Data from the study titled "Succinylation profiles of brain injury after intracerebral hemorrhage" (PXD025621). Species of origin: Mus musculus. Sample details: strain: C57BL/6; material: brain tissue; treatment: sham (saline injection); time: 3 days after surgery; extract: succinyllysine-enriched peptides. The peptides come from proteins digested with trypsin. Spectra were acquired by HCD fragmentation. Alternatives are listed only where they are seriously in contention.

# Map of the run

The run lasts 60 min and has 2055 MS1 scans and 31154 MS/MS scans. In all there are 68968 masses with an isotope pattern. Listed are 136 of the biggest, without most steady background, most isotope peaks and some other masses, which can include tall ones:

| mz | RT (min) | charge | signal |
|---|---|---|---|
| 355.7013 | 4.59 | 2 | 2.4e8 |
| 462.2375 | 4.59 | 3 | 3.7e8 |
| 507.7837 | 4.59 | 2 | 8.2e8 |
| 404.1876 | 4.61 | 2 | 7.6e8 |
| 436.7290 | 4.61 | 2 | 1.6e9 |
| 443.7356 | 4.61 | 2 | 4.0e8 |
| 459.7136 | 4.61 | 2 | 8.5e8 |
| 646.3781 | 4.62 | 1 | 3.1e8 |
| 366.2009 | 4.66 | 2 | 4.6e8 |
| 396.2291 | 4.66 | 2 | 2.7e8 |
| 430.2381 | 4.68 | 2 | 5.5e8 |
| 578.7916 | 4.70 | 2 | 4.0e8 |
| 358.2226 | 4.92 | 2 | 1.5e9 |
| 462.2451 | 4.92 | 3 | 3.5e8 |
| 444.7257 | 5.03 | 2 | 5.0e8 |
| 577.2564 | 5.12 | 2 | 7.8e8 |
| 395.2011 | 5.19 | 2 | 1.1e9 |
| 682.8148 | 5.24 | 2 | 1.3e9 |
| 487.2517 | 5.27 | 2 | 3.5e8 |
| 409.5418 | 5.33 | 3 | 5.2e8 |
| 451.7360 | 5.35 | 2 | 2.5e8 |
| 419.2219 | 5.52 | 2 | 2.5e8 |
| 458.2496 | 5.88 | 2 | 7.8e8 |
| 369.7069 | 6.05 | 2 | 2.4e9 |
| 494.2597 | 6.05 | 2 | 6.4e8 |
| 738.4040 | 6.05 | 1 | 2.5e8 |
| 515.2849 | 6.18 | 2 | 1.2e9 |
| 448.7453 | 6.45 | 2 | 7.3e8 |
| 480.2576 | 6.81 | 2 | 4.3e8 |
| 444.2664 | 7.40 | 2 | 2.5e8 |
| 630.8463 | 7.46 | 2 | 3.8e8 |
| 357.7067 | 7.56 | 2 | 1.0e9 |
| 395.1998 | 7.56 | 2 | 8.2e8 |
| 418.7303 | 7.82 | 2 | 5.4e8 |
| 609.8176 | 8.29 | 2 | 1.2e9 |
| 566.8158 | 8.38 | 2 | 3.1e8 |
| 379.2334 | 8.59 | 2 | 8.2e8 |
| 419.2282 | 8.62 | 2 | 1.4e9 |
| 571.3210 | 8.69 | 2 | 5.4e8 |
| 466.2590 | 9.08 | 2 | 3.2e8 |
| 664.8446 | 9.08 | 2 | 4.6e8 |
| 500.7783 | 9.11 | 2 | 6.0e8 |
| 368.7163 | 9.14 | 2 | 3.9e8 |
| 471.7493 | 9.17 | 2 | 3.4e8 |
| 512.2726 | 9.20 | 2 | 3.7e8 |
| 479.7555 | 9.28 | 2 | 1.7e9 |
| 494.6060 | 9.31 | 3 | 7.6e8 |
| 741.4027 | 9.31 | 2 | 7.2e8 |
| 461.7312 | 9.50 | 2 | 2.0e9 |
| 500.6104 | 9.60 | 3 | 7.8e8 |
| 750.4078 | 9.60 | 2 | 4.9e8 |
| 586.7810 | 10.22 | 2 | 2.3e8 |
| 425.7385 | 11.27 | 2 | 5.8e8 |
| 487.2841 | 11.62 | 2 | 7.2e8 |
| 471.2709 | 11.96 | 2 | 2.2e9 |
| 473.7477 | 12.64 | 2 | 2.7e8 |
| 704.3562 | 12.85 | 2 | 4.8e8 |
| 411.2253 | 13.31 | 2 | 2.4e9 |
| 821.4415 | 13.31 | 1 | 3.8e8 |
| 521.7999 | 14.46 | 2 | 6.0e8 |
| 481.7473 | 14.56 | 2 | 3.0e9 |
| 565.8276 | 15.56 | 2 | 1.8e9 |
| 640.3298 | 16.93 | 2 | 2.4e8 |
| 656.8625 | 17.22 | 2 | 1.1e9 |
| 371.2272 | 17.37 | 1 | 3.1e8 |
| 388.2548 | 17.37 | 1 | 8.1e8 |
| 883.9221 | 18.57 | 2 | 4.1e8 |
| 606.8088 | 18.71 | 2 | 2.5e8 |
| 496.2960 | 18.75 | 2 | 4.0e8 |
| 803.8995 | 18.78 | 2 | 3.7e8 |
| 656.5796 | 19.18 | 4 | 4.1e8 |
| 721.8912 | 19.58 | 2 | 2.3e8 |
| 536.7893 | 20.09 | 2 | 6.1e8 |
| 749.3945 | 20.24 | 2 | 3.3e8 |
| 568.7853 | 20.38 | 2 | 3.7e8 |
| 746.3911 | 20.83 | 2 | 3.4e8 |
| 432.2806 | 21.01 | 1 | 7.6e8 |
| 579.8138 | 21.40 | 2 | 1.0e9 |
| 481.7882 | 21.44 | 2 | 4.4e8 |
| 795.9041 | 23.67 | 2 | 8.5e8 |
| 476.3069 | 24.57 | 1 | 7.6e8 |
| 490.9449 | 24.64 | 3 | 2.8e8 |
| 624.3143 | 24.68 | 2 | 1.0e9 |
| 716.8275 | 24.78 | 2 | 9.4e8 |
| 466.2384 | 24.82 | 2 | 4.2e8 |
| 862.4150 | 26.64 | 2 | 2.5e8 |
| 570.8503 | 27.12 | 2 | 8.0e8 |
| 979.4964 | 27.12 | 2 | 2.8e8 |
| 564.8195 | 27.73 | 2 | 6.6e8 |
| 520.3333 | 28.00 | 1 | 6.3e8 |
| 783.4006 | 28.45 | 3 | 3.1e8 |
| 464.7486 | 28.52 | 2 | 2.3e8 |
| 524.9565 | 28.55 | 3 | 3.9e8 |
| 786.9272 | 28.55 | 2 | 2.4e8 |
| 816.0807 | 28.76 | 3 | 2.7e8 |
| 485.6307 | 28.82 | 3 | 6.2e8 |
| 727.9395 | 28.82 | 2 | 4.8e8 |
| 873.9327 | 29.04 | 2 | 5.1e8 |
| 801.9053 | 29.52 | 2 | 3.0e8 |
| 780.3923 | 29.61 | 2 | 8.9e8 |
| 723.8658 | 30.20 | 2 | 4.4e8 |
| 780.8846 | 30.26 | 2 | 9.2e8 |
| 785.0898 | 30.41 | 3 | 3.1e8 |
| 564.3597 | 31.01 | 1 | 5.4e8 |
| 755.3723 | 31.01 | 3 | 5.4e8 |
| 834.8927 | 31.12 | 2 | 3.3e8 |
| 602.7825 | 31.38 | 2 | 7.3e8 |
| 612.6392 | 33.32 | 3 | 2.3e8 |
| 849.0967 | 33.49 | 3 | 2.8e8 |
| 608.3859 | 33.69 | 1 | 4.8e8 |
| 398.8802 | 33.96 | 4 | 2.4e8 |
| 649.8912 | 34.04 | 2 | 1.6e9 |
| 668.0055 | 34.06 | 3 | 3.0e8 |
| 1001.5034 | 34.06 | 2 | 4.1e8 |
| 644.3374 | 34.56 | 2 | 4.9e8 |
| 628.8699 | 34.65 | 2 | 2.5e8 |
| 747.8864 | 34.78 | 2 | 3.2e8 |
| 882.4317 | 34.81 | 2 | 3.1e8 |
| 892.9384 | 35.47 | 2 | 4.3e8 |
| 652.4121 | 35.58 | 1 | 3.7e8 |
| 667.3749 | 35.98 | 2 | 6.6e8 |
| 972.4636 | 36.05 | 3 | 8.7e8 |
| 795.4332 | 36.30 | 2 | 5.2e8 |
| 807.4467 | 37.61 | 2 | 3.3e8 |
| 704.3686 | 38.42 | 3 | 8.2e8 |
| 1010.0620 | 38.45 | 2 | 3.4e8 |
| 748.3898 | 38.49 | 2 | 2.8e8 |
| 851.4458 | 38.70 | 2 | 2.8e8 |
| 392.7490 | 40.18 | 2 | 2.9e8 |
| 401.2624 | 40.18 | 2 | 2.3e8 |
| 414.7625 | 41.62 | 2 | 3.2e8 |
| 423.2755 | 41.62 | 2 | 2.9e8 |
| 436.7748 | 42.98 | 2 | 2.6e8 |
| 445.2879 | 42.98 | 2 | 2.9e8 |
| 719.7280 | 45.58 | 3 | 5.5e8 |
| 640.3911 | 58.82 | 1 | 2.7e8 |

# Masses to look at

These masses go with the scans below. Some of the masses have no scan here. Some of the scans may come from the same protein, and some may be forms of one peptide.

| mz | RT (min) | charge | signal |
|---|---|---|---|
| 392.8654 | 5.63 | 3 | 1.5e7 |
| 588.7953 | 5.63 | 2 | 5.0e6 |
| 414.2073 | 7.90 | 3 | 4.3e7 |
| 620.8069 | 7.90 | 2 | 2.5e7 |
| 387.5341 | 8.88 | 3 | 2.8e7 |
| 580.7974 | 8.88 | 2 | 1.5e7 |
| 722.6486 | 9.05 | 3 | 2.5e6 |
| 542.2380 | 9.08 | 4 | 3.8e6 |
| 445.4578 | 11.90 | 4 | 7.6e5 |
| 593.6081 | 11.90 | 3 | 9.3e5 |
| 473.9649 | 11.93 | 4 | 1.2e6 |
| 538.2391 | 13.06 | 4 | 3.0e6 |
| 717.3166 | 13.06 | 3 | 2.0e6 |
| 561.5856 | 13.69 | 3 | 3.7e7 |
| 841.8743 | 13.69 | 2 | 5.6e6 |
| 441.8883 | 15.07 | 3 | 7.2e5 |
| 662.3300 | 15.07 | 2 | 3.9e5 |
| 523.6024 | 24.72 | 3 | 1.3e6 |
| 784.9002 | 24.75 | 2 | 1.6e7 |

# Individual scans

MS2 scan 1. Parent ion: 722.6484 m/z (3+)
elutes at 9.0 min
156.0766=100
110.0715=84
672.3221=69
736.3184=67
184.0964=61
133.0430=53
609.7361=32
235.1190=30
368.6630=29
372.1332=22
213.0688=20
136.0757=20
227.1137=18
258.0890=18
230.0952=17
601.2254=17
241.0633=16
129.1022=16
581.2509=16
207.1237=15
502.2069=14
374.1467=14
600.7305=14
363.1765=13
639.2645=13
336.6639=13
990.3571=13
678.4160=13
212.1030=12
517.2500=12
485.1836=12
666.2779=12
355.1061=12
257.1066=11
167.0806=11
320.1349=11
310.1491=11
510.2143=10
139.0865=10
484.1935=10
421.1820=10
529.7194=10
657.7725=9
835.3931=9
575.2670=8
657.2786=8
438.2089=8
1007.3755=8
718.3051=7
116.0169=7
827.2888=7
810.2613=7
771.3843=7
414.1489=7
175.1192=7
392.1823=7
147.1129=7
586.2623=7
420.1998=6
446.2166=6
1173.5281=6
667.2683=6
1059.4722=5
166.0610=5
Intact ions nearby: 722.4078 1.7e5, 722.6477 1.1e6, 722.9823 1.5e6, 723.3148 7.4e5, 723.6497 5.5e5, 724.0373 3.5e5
Top hit: C(+57.02)PNC(+57.02)GTHYK(+100.02)LVPHQM(+15.99)AH, probability 0.99
Source protein: Cytochrome c oxidase subunit 5B, mitochondrial (Cox5b, P19536)
Peak assignments:
Imm-H	110.0715
a(1)	133.0430
Imm-Y	136.0757
y(1)	156.0766
PH-CO internal	207.1237
PN internal	212.1030
y(2)	227.1137
a(2)	230.0952
PH internal	235.1190
b(2)	258.0890
y(3)-CH4SO	310.1491
y(5)++	320.1349
y(6)-CH4SO++	336.6639
b(3)-NH3	355.1061
PHQ internal	363.1765
y(6)++	368.6630
b(3)	372.1332
y(3)	374.1467
YK(+100.02) internal	392.1823
b(7)++	414.1489
y(4)-CH4SO	438.2089
y(4)-H2O	484.1935
y(4)-NH3	485.1836
y(4)	502.2069
PHQM(+15.99) internal	510.2143
y(5)-CH4SO	575.2670
PHQM(+15.99)A internal	581.2509
b(9)-H2O++	600.7305
b(9)-NH3++	601.2254
b(9)++	609.7361
y(5)	639.2645
b(10)-H2O++	657.2786
b(10)++	666.2779
y(6)-CH4SO	672.3221
y(6)	736.3184
y(7)-CH4SO	771.3843
b(7)-NH3	810.2613
b(7)	827.2888
y(7)	835.3931
b(8)	990.3571

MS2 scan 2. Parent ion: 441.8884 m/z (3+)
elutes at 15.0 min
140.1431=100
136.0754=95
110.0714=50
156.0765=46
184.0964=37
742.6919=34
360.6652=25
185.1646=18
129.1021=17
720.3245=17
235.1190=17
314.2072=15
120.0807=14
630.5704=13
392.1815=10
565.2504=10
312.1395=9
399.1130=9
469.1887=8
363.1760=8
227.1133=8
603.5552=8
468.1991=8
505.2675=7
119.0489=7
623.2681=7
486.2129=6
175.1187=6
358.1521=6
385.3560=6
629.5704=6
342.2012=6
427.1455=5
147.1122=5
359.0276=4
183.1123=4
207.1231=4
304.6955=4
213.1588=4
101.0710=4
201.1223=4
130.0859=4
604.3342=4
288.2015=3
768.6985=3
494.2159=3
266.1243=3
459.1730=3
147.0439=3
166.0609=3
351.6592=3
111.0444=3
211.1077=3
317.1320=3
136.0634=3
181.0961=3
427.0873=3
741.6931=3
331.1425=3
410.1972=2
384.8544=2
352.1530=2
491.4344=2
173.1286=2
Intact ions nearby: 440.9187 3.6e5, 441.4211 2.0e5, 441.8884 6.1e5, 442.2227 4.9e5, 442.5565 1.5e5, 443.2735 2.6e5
Top hit: YK(+100.02)LVPHQMAH, probability 0.90
Source protein: Cytochrome c oxidase subunit 5B, mitochondrial (Cox5b, P19536)
Peak assignments:
Imm-Q	101.0710
Imm-H	110.0714
Imm-Y	136.0754
y(1)	156.0765
LV-CO internal	185.1646
PH-CO internal	207.1231
LV internal	213.1588
y(2)	227.1133
PH internal	235.1190
HQ internal	266.1243
y(5)++	312.1395
K(+100.02)L-CO internal	314.2072
QMA internal	331.1425
K(+100.02)L internal	342.2012
y(6)-NH3++	352.1530
y(3)	358.1521
y(6)++	360.6652
PHQ internal	363.1760
b(2)	392.1815
y(7)++	410.1972
y(4)-H2O	468.1991
y(4)-NH3	469.1887
y(4)	486.2129
PHQM internal	494.2159
b(3)	505.2675
PHQMA internal	565.2504
b(4)	604.3342
y(5)	623.2681
y(6)	720.3245

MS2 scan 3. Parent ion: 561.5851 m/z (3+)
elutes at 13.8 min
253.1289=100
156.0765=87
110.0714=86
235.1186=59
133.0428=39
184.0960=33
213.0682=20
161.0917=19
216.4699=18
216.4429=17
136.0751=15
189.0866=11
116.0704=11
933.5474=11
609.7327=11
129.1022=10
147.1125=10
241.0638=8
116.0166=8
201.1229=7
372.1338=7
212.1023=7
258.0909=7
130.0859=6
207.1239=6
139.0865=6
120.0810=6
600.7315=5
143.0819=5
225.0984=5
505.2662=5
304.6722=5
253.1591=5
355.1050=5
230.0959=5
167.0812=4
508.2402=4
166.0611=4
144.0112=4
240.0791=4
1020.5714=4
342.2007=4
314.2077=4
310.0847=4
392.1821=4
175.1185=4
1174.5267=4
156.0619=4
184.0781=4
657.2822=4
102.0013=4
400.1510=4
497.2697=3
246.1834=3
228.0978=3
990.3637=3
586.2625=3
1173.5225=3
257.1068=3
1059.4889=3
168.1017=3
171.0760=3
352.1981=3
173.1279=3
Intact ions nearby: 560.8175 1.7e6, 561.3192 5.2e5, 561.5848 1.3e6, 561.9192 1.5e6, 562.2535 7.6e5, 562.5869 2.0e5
Relative to scan 1, this peptide measures about 483.19 Da lighter. The peaks in common include scan 1's b(2), b(3), b(8), b(9)++ and y(1). Shifted by that mass: that scan's y(6) to 253.1289 (y(2) here), y(7) to 352.1981 (y(3) here).
Top hit: C(+57.02)PNC(+57.02)GTHYK(+100.02)LVPH, probability 0.90
Source protein: Cytochrome c oxidase subunit 5B, mitochondrial (Cox5b, P19536)
Peak assignments:
Imm-H	110.0714
a(1)	133.0428
Imm-Y	136.0751
y(1)	156.0765
PN internal	212.1023
a(2)	230.0959
y(2)-H2O	235.1186
b(2)-H2O	240.0791
y(2)	253.1289
b(2)	258.0909
K(+100.02)L-CO internal	314.2077
K(+100.02)L internal	342.2007
y(3)	352.1981
b(3)-NH3	355.1050
b(3)	372.1338
YK(+100.02) internal	392.1821
y(7)++	497.2697
YK(+100.02)L internal	505.2662
y(12)+++	508.2402
b(9)-H2O++	600.7315
b(9)++	609.7327
b(10)-H2O++	657.2822
b(8)	990.3637

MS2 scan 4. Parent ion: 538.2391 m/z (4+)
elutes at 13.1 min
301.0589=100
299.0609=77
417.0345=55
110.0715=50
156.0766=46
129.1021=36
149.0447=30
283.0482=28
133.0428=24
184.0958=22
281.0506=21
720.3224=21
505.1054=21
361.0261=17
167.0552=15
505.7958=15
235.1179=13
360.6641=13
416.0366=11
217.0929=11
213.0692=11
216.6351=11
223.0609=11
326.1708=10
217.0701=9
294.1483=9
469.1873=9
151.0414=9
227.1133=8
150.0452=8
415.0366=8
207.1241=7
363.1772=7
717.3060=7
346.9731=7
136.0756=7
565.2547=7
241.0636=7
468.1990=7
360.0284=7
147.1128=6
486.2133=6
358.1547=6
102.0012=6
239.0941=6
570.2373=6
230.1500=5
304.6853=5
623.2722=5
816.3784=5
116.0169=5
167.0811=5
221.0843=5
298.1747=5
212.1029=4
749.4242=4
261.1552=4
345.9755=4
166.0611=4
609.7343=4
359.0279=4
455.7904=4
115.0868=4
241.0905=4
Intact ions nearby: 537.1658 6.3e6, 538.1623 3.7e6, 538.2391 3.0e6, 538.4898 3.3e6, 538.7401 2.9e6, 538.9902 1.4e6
Relative to scan 1, this peptide measures about 16.00 Da lighter. Shared peaks include scan 1's b(9)++, y(1) and y(2). Moved by the same mass, divided by the ion's charge: that scan's y(3) to 358.1547, y(4) to 486.2133, y(5) to 623.2722, y(6) to 720.3224, y(6)++ to 360.6641.
Top hit: C(+57.02)PNC(+57.02)GTHYK(+100.02)LVPHQMAH, probability 0.90
Source protein: Cytochrome c oxidase subunit 5B, mitochondrial (Cox5b, P19536)
Peak assignments:
Imm-H	110.0715
a(1)	133.0428
Imm-Y	136.0756
y(1)	156.0766
y(2)	227.1133
y(3)	358.1547
y(6)++	360.6641
PHQ internal	363.1772
y(4)-H2O	468.1990
y(4)-NH3	469.1873
y(4)	486.2133
PHQMA internal	565.2547
b(9)++	609.7343
y(5)	623.2722
y(6)	720.3224

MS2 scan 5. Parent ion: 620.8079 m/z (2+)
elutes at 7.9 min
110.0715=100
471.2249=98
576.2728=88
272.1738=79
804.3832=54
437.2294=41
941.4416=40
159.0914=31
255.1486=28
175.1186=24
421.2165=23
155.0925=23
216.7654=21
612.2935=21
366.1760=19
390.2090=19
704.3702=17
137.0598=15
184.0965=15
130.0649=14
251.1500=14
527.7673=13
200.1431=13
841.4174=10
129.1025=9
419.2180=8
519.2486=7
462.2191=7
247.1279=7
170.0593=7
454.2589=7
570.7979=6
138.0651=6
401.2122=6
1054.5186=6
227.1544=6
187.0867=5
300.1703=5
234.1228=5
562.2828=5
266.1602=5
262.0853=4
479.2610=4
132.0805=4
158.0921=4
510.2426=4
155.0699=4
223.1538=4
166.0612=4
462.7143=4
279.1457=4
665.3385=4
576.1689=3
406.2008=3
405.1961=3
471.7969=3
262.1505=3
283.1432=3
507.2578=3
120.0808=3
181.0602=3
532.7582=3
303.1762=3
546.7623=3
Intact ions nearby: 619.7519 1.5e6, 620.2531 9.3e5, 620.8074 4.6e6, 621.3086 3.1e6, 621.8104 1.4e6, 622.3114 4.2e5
Top hit: WLHK(+100.02)GESQR, probability 0.90
Source protein: Cytochrome c oxidase subunit 5B, mitochondrial (Cox5b, P19536)
Peak assignments:
Imm-H	110.0715
y(1)-NH3	158.0921
Imm-W	159.0914
y(1)	175.1186
LH-CO internal	223.1538
LH internal	251.1500
a(2)	272.1738
b(2)	300.1703
y(2)	303.1762
HK(+100.02) internal	366.1760
y(3)	390.2090
b(3)-H2O	419.2180
b(3)	437.2294
y(7)-H2O++	462.2191
y(7)-NH3++	462.7143
y(7)++	471.2249
LHK(+100.02) internal	479.2610
y(4)	519.2486
y(8)++	527.7673
y(5)	576.2728
precursor-NH3++	612.2935
b(4)	665.3385
y(6)	804.3832
y(7)	941.4416
y(8)	1054.5186

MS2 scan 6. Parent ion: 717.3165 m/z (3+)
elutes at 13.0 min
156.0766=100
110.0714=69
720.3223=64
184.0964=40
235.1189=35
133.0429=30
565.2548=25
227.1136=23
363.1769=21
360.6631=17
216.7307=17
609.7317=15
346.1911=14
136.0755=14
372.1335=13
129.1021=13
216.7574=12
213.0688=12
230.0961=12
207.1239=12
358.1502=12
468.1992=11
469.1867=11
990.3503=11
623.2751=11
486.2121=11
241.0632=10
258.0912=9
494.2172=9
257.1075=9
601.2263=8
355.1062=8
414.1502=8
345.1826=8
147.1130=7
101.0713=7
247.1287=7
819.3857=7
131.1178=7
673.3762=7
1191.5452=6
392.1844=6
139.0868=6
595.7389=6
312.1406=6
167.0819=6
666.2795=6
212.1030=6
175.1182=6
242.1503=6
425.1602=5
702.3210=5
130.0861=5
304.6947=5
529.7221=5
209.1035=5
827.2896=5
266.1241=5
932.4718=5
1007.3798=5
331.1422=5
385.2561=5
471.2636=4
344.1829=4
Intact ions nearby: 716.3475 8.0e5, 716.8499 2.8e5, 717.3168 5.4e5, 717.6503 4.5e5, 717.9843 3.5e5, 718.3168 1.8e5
The same neutral mass as scan 4, at another charge and at about the same time. Shared peaks include scan 4's b(9)++, y(1), y(2), y(3), y(4), y(5), y(6) and y(6)++.
Top hit: C(+57.02)PNC(+57.02)GTHYK(+100.02)LVPHQMAH, probability 0.99
Source protein: Cytochrome c oxidase subunit 5B, mitochondrial (Cox5b, P19536)
Peak assignments:
Imm-Q	101.0713
Imm-H	110.0714
a(1)	133.0429
Imm-Y	136.0755
y(1)	156.0766
PH-CO internal	207.1239
y(2)-H2O	209.1035
PN internal	212.1030
y(2)	227.1136
a(2)	230.0961
PH internal	235.1189
b(2)	258.0912
HQ internal	266.1241
y(5)++	312.1406
QMA internal	331.1422
b(3)-NH3	355.1062
y(3)	358.1502
y(6)++	360.6631
PHQ internal	363.1769
b(3)	372.1335
b(7)++	414.1502
y(4)-H2O	468.1992
y(4)-NH3	469.1867
y(4)	486.2121
PHQM internal	494.2172
PHQMA internal	565.2548
b(9)-NH3++	601.2263
b(9)++	609.7317
y(5)	623.2751
b(10)++	666.2795
y(6)	720.3223
y(7)	819.3857
b(7)	827.2896
y(8)	932.4718
b(8)	990.3503

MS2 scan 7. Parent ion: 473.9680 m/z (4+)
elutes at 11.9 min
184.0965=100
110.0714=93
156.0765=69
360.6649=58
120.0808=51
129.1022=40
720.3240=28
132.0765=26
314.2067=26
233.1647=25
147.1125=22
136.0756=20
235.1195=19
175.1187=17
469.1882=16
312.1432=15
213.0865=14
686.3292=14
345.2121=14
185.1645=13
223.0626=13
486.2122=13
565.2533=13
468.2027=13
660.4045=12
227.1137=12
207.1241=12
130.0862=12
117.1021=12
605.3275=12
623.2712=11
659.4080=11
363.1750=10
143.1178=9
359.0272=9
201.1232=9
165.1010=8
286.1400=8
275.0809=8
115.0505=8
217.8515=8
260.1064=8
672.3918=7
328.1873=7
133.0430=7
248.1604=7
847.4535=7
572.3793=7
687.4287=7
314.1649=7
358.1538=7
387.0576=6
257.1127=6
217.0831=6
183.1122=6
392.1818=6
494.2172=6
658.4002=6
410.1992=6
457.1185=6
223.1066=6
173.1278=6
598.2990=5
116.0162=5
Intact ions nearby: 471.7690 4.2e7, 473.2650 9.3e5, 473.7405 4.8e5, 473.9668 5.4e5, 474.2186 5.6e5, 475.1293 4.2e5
Against scan 4, the neutral mass is about 257.08 Da lighter. Recurring here: scan 4's y(1), y(2), y(3), y(4), y(5), y(6) and y(6)++.
Top hit: NC(+57.02)GTHYK(+100.02)LVPHQMAH, probability 0.90
Source protein: Cytochrome c oxidase subunit 5B, mitochondrial (Cox5b, P19536)
Peak assignments:
Imm-H	110.0714
Imm-C(cam)	133.0430
Imm-Y	136.0756
y(1)	156.0765
y(2)	227.1137
b(2)	275.0809
y(5)++	312.1432
y(3)	358.1538
y(6)++	360.6649
PHQ internal	363.1750
y(7)++	410.1992
y(4)-H2O	468.2027
y(4)-NH3	469.1882
y(4)	486.2122
PHQM internal	494.2172
PHQMA internal	565.2533
y(5)	623.2712
y(6)	720.3240

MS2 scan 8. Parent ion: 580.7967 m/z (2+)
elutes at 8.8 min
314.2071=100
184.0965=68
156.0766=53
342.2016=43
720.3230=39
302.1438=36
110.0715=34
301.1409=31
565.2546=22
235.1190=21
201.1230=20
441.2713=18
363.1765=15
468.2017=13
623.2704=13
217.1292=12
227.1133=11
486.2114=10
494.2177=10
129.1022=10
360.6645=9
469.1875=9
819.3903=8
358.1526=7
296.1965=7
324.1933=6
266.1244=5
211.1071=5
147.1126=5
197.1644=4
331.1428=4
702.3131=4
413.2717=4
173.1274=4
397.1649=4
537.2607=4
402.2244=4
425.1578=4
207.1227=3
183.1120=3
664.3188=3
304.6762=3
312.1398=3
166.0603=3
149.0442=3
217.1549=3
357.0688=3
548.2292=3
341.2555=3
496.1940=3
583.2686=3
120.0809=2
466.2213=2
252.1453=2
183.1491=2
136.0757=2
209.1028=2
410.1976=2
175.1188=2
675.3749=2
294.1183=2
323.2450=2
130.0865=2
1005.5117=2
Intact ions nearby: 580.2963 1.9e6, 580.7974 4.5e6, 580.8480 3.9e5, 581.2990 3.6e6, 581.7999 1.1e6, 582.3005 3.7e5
Relative to scan 2, this peptide measures about 163.06 Da lighter. Recurring here: scan 2's y(2), y(3), y(4), y(5), y(5)++, y(6), y(6)++ and y(7)++. Moved by the same mass: scan 2's b(3) to 342.2016 (b(2) here), b(4) to 441.2713 (b(3) here).
Top hit: K(+100.02)LVPHQMAH, probability 0.90
Source protein: Cytochrome c oxidase subunit 5B, mitochondrial (Cox5b, P19536)
Peak assignments:
Imm-H	110.0715
y(1)	156.0766
a(1)	201.1230
PH-CO internal	207.1227
y(2)-H2O	209.1028
y(2)	227.1133
PH internal	235.1190
HQ internal	266.1244
y(5)++	312.1398
a(2)	314.2071
b(2)-H2O	324.1933
QMA internal	331.1428
b(2)	342.2016
y(3)	358.1526
y(6)++	360.6645
PHQ internal	363.1765
HQM internal	397.1649
b(6)++	402.2244
y(7)++	410.1976
a(3)	413.2717
b(3)	441.2713
y(4)-H2O	468.2017
y(4)-NH3	469.1875
y(4)	486.2114
PHQM internal	494.2177
PHQMA internal	565.2546
y(5)	623.2704
b(5)	675.3749
y(6)	720.3230
y(7)	819.3903
b(8)	1005.5117

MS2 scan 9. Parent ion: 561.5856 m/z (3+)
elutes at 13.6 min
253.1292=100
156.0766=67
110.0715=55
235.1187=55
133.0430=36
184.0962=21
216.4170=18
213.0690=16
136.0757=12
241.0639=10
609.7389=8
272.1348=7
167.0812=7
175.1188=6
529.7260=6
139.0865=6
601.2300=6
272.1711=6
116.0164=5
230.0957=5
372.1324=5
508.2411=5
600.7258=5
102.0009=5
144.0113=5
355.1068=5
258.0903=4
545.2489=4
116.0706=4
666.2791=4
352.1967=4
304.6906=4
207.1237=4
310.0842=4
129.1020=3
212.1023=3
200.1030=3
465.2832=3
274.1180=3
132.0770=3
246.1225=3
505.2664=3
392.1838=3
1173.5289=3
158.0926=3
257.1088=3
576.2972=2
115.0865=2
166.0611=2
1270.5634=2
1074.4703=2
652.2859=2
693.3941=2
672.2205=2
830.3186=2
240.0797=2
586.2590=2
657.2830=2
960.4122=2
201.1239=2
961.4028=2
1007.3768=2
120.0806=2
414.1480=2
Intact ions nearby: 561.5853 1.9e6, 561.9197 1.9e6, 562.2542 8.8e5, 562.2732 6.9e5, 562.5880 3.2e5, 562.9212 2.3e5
The same precursor as scan 3 and at about the same time. Shared peaks include scan 3's b(2), b(3), b(9)++, y(1), y(2), y(3) and y(12)+++.
Top hit: C(+57.02)PNC(+57.02)GTHYK(+100.02)LVPH, probability 0.90
Source protein: Cytochrome c oxidase subunit 5B, mitochondrial (Cox5b, P19536)
Peak assignments:
Imm-H	110.0715
a(1)	133.0430
Imm-Y	136.0757
y(1)	156.0766
PN internal	212.1023
a(2)	230.0957
y(2)-H2O	235.1187
b(2)-H2O	240.0797
y(2)	253.1292
b(2)	258.0903
y(3)	352.1967
b(3)-NH3	355.1068
b(3)	372.1324
YK(+100.02) internal	392.1838
b(7)++	414.1480
y(4)	465.2832
YK(+100.02)L internal	505.2664
y(12)+++	508.2411
y(9)++	576.2972
b(9)-H2O++	600.7258
b(9)-NH3++	601.2300
b(9)++	609.7389
b(10)-H2O++	657.2830
b(10)++	666.2791
b(6)-H2O	672.2205
y(5)	693.3941

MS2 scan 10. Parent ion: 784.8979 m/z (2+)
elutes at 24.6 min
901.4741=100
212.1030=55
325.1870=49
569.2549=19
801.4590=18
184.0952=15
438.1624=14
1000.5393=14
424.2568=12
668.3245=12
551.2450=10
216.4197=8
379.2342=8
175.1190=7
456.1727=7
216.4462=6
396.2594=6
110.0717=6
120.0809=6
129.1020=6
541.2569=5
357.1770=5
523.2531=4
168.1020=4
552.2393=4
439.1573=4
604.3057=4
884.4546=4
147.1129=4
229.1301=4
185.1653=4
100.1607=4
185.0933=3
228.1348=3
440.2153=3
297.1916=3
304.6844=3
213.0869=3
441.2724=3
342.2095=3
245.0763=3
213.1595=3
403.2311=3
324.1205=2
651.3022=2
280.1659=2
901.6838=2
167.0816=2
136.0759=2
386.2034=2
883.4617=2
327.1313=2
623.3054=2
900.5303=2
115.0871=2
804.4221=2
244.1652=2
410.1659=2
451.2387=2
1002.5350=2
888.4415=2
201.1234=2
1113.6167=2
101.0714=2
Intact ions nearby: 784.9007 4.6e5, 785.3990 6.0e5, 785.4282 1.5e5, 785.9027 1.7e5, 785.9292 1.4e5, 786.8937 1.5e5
Top hit: EDPNLVPSISNK(+100.02)R, probability 0.99
Source protein: Cytochrome c oxidase subunit 5B, mitochondrial (Cox5b, P19536)
Peak assignments:
PS-H2O internal	167.0816
y(1)	175.1190
PS internal	185.0933
LV-CO internal	185.1653
SI internal	201.1234
PN internal	212.1030
DP internal	213.0869
LV internal	213.1595
NL internal	228.1348
b(2)	245.0763
b(3)-H2O	324.1205
PNL internal	325.1870
DPN internal	327.1313
y(2)-NH3	386.2034
y(2)	403.2311
PNLV internal	424.2568
b(4)-H2O	438.1624
DPNL internal	440.2153
y(7)++	451.2387
b(4)	456.1727
b(5)-H2O	551.2450
b(5)	569.2549
y(4)	604.3057
b(6)-NH3	651.3022
b(6)	668.3245
y(6)	804.4221
y(7)-H2O	883.4617
y(7)-NH3	884.4546
y(7)	901.4741
y(8)	1000.5393
y(9)	1113.6167

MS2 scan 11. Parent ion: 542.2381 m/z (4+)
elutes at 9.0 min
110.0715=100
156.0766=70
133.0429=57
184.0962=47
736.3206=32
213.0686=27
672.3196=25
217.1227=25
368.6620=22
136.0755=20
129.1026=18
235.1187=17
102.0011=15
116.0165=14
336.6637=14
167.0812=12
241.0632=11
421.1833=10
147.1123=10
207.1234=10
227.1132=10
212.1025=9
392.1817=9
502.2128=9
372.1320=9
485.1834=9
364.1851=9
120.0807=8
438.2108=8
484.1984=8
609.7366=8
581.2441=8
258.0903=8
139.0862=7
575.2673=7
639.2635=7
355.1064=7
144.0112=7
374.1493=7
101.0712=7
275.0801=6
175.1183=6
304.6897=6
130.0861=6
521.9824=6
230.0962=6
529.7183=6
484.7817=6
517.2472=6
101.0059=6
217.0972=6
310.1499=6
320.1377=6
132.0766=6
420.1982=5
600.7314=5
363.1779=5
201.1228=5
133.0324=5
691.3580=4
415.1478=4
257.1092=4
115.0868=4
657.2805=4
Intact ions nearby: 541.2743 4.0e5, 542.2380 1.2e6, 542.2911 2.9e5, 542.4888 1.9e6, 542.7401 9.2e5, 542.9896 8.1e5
The same neutral mass as scan 1, in a different charge state and at about the same time. Shared peaks include that scan's y(1), y(2), y(3), y(4), y(5), y(5)++, y(6) and y(6)++.
Top hit: C(+57.02)PNC(+57.02)GTHYK(+100.02)LVPHQM(+15.99)AH, probability 0.99
Source protein: Cytochrome c oxidase subunit 5B, mitochondrial (Cox5b, P19536)
Peak assignments:
Imm-Q	101.0712
Imm-H	110.0715
a(1)	133.0429
Imm-Y	136.0755
y(1)	156.0766
PH-CO internal	207.1234
PN internal	212.1025
y(2)	227.1132
a(2)	230.0962
PH internal	235.1187
b(2)	258.0903
NC(+57.02) internal	275.0801
y(3)-CH4SO	310.1499
y(5)++	320.1377
y(6)-CH4SO++	336.6637
b(3)-NH3	355.1064
PHQ internal	363.1779
YK(+100.02)-CO internal	364.1851
y(6)++	368.6620
b(3)	372.1320
y(3)	374.1493
YK(+100.02) internal	392.1817
y(4)-CH4SO	438.2108
y(4)-H2O	484.1984
y(4)-NH3	485.1834
y(4)	502.2128
y(5)-CH4SO	575.2673
b(9)-H2O++	600.7314
b(9)++	609.7366
y(5)	639.2635
b(10)-H2O++	657.2805
y(6)-CH4SO	672.3196
y(6)	736.3206

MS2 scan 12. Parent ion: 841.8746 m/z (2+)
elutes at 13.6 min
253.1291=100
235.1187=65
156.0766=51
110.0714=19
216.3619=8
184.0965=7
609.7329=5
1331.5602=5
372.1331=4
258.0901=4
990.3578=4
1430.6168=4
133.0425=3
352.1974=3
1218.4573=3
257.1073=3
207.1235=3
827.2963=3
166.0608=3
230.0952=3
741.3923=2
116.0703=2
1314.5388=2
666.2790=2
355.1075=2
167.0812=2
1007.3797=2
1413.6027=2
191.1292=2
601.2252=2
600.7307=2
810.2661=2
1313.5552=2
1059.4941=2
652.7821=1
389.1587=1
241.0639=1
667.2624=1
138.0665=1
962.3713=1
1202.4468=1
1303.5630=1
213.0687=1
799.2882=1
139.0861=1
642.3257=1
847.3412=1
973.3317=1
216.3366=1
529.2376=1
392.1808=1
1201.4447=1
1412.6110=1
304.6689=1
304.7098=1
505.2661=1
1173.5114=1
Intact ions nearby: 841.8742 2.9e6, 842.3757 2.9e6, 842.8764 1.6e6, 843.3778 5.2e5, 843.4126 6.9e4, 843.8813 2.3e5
Same neutral mass as scan 9, in a different charge state and at about the same time. The peaks in common include that scan's b(2), b(3), b(9)++, b(10)++, y(1), y(2) and y(3).
Top hit: C(+57.02)PNC(+57.02)GTHYK(+100.02)LVPH, probability 0.90
Source protein: Cytochrome c oxidase subunit 5B, mitochondrial (Cox5b, P19536)
Peak assignments:
Imm-H	110.0714
a(1)	133.0425
y(1)-H2O	138.0665
y(1)	156.0766
a(2)	230.0952
y(2)-H2O	235.1187
y(2)	253.1291
b(2)	258.0901
y(3)	352.1974
b(3)-NH3	355.1075
b(3)	372.1331
YK(+100.02) internal	392.1808
YK(+100.02)L internal	505.2661
HYK(+100.02) internal	529.2376
b(9)-H2O++	600.7307
b(9)-NH3++	601.2252
b(9)++	609.7329
HYK(+100.02)L internal	642.3257
b(10)++	666.2790
PNC(+57.02)GTH internal	667.2624
b(7)-NH3	810.2661
b(7)	827.2963
b(8)-NH3	973.3317
b(8)	990.3578
b(9)-NH3	1201.4447
b(9)-NH3 isotope	1202.4468
b(9)	1218.4573
b(10)	1331.5602
b(11)-H2O	1412.6110
b(11)-NH3	1413.6027
b(11)	1430.6168

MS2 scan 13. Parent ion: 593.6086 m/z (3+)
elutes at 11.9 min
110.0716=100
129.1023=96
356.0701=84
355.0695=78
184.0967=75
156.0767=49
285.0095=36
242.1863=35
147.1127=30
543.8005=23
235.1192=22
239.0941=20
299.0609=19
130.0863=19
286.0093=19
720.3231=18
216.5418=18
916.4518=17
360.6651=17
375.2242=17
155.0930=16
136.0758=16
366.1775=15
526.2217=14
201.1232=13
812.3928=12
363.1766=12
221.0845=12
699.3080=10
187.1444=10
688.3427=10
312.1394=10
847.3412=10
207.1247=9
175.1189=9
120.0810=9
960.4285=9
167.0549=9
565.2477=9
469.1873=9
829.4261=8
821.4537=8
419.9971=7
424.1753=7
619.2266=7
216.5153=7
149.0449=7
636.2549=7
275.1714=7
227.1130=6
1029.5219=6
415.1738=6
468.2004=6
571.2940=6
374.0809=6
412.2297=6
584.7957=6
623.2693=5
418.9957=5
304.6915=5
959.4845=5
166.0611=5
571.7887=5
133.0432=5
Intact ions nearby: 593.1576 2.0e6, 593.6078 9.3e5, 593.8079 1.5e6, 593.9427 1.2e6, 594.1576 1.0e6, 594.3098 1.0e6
Compared with scan 7, this peptide measures about 114.04 Da lighter. The two peak together, so the shorter may have broken off the longer in the ion source. Recurring here: that scan's y(1), y(2), y(5), y(5)++, y(6) and y(6)++.
Top hit: C(+57.02)GTHYK(+100.02)LVPHQMAH, probability 0.90
Source protein: Cytochrome c oxidase subunit 5B, mitochondrial (Cox5b, P19536)
Peak assignments:
Imm-H	110.0716
a(1)	133.0432
Imm-Y	136.0758
y(1)	156.0767
y(2)	227.1130
y(5)++	312.1394
y(6)++	360.6651
PHQ internal	363.1766
b(6)-H2O++	415.1738
b(6)++	424.1753
y(4)-H2O	468.2004
y(4)-NH3	469.1873
b(5)	619.2266
y(5)	623.2693
y(6)	720.3231
b(6)	847.3412
b(7)	960.4285

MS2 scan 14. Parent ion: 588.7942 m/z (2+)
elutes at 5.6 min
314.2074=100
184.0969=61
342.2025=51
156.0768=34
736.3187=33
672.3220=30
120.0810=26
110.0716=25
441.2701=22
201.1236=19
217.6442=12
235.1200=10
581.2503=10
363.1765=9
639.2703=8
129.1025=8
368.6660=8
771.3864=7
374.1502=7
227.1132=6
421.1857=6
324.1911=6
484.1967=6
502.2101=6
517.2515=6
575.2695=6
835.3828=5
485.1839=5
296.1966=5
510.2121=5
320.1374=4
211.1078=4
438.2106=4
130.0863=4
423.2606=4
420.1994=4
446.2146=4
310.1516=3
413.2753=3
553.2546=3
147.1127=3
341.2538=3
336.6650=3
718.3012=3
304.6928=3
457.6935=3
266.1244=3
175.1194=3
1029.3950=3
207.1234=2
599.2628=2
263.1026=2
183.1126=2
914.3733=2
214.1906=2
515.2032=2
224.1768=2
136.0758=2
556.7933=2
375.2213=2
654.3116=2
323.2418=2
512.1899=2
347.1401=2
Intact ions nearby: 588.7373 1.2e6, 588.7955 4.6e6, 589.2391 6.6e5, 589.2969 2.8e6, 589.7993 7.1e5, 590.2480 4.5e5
Compared with scan 8, this peptide measures about 16.00 Da heavier. Shared peaks include scan 8's b(2), b(3), y(1) and y(2). Shifted by that mass, divided by the ion's charge: scan 8's y(3) to 374.1502, y(4) to 502.2101, y(5) to 639.2703, y(5)++ to 320.1374, y(6) to 736.3187.
Top hit: K(+100.02)LVPHQM(+15.99)AH, probability 0.90
Source protein: Cytochrome c oxidase subunit 5B, mitochondrial (Cox5b, P19536)
Peak assignments:
Imm-H	110.0716
y(1)	156.0768
a(1)	201.1236
PH-CO internal	207.1234
y(2)	227.1132
PH internal	235.1200
HQ internal	266.1244
y(3)-CH4SO	310.1516
a(2)	314.2074
y(5)++	320.1374
b(2)-H2O	324.1911
y(6)-CH4SO++	336.6650
b(2)	342.2025
QM(+15.99)A internal	347.1401
PHQ internal	363.1765
y(6)++	368.6660
y(3)	374.1502
a(3)	413.2753
b(3)-H2O	423.2606
y(4)-CH4SO	438.2106
b(3)	441.2701
y(4)-H2O	484.1967
y(4)-NH3	485.1839
y(4)	502.2101
PHQM(+15.99) internal	510.2121
precursor-CH4SO++	556.7933
y(5)-CH4SO	575.2695
PHQM(+15.99)A internal	581.2503
y(5)	639.2703
y(6)-CH4SO	672.3220
y(6)	736.3187
y(7)-CH4SO	771.3864
y(7)	835.3828

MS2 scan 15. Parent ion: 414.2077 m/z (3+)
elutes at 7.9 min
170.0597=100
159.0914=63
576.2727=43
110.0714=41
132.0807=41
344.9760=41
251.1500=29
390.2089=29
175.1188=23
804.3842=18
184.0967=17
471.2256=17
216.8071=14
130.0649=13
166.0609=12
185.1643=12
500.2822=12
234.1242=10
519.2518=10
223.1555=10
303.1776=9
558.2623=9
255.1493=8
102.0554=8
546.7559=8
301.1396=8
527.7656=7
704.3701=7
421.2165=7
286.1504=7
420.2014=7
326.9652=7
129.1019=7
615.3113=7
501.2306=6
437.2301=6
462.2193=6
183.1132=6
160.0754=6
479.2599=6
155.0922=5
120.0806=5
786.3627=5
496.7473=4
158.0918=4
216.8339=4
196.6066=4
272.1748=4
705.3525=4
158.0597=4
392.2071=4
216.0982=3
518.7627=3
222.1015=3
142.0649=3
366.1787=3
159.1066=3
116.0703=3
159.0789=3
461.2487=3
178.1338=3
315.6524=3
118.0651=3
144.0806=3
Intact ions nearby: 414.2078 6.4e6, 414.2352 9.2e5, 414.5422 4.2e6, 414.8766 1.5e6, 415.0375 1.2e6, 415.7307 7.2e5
The same neutral mass as scan 5, in a different charge state and at about the same time. Shared peaks include scan 5's y(1), y(2), y(3), y(4), y(5), y(6), y(7)++ and y(8)++.
Top hit: WLHK(+100.02)GESQR, probability 0.90
Source protein: Cytochrome c oxidase subunit 5B, mitochondrial (Cox5b, P19536)
Peak assignments:
Imm-E	102.0554
Imm-H	110.0714
y(1)-NH3	158.0918
Imm-W	159.0914
y(1)	175.1188
a(2)	272.1748
y(2)-NH3	286.1504
y(2)	303.1776
y(3)	390.2089
b(3)	437.2301
y(7)-H2O++	462.2193
y(7)++	471.2256
LHK(+100.02) internal	479.2599
y(8)-H2O++	518.7627
y(4)	519.2518
y(8)++	527.7656
y(5)-H2O	558.2623
y(5)	576.2727
y(6)	804.3842

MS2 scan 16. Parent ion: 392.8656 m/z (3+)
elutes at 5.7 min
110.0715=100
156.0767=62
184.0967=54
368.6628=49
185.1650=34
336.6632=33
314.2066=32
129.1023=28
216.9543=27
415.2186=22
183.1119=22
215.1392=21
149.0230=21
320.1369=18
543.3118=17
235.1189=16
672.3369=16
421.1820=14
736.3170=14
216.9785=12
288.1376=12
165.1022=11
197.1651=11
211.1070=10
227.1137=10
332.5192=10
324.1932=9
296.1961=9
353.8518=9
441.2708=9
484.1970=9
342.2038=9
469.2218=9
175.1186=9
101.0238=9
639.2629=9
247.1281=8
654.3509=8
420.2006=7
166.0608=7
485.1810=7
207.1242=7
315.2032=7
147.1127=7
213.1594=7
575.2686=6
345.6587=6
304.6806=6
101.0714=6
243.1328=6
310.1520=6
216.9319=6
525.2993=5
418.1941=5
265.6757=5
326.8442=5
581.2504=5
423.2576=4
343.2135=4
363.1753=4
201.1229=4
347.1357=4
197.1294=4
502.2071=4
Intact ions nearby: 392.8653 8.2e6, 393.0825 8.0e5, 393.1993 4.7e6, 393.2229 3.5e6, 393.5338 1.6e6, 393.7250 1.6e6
The same neutral mass as scan 14, in a different charge state and at about the same time. Recurring here: scan 14's b(3), y(1), y(2), y(4), y(5), y(5)++, y(6) and y(6)++.
Top hit: K(+100.02)LVPHQM(+15.99)AH, probability 0.90
Source protein: Cytochrome c oxidase subunit 5B, mitochondrial (Cox5b, P19536)
Peak assignments:
Imm-Q	101.0714
Imm-H	110.0715
y(1)	156.0767
a(1)	201.1229
y(2)	227.1137
y(5)-CH4SO++	288.1376
y(3)-CH4SO	310.1520
a(2)	314.2066
y(5)++	320.1369
b(2)-H2O	324.1932
y(6)-CH4SO++	336.6632
b(2)	342.2038
QM(+15.99)A internal	347.1357
PHQ internal	363.1753
y(6)++	368.6628
y(7)++	418.1941
b(3)-H2O	423.2576
b(3)	441.2708
y(4)-H2O	484.1970
y(4)-NH3	485.1810
y(4)	502.2071
y(5)-CH4SO	575.2686
PHQM(+15.99)A internal	581.2504
y(5)	639.2629
y(6)	736.3170

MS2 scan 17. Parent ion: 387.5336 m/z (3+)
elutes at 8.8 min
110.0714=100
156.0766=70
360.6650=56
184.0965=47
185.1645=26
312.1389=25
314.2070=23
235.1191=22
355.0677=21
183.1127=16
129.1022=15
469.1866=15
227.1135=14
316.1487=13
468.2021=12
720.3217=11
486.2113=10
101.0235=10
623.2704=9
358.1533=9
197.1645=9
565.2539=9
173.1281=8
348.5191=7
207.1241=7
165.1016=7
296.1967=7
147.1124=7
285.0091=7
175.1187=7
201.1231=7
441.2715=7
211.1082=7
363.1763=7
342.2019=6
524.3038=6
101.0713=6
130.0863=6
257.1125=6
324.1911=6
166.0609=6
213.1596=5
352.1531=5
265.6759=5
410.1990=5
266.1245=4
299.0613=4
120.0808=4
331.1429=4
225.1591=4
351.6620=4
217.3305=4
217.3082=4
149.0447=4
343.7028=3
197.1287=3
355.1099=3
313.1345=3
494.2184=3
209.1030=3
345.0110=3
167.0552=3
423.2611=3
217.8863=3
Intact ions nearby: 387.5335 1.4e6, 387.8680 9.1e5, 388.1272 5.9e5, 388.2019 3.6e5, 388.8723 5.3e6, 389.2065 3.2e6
Same neutral mass as scan 8, in a different charge state and at about the same time. Recurring here: scan 8's y(2), y(3), y(4), y(5), y(5)++, y(6), y(6)++ and y(7)++.
Top hit: K(+100.02)LVPHQMAH, probability 0.90
Source protein: Cytochrome c oxidase subunit 5B, mitochondrial (Cox5b, P19536)
Peak assignments:
Imm-Q	101.0713
Imm-H	110.0714
y(1)	156.0766
LV-CO internal	185.1645
VP internal	197.1287
a(1)	201.1231
PH-CO internal	207.1241
y(2)-H2O	209.1030
LV internal	213.1596
y(2)	227.1135
PH internal	235.1191
HQ internal	266.1245
y(5)++	312.1389
a(2)	314.2070
b(2)-H2O	324.1911
QMA internal	331.1429
b(2)	342.2019
y(6)-NH3++	352.1531
y(3)	358.1533
y(6)++	360.6650
PHQ internal	363.1763
y(7)++	410.1990
b(3)-H2O	423.2611
b(3)	441.2715
y(4)-H2O	468.2021
y(4)-NH3	469.1866
y(4)	486.2113
PHQM internal	494.2184
PHQMA internal	565.2539
y(5)	623.2704
y(6)	720.3217

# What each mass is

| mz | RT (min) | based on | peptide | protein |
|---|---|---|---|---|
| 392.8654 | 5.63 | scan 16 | K(+100.02)LVPHQM(+15.99)AH | Cox5b |
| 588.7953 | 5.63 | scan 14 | K(+100.02)LVPHQM(+15.99)AH | Cox5b |
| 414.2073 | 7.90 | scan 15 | WLHK(+100.02)GESQR | Cox5b |
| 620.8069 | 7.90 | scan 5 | WLHK(+100.02)GESQR | Cox5b |
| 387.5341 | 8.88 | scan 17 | K(+100.02)LVPHQMAH | Cox5b |
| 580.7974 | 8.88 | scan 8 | K(+100.02)LVPHQMAH | Cox5b |
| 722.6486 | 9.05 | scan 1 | C(+57.02)PNC(+57.02)GTHYK(+100.02)LVPHQM(+15.99)AH | Cox5b |
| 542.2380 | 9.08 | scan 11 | C(+57.02)PNC(+57.02)GTHYK(+100.02)LVPHQM(+15.99)AH | Cox5b |
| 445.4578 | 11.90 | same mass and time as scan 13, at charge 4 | C(+57.02)GTHYK(+100.02)LVPHQMAH | Cox5b |
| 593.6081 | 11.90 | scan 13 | C(+57.02)GTHYK(+100.02)LVPHQMAH | Cox5b |
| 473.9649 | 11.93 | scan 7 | NC(+57.02)GTHYK(+100.02)LVPHQMAH | Cox5b |
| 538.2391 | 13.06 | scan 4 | C(+57.02)PNC(+57.02)GTHYK(+100.02)LVPHQMAH | Cox5b |
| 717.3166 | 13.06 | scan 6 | C(+57.02)PNC(+57.02)GTHYK(+100.02)LVPHQMAH | Cox5b |
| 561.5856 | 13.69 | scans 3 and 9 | C(+57.02)PNC(+57.02)GTHYK(+100.02)LVPH | Cox5b |
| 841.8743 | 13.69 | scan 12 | C(+57.02)PNC(+57.02)GTHYK(+100.02)LVPH | Cox5b |
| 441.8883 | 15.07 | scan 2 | YK(+100.02)LVPHQMAH | Cox5b |
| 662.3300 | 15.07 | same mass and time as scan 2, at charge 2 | YK(+100.02)LVPHQMAH | Cox5b |
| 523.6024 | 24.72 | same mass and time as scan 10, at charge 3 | EDPNLVPSISNK(+100.02)R | Cox5b |
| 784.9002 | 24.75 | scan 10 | EDPNLVPSISNK(+100.02)R | Cox5b |

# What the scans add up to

- Scans 1, 2, 3, 4, 5, 6, 7, 8, 9, 10, 11, 12, 13, 14, 15, 16 and 17: 8 peptides of Cytochrome c oxidase subunit 5B, mitochondrial (Cox5b, P19536). These scans cover residues 74-86 and 103-128 of its 128 residues.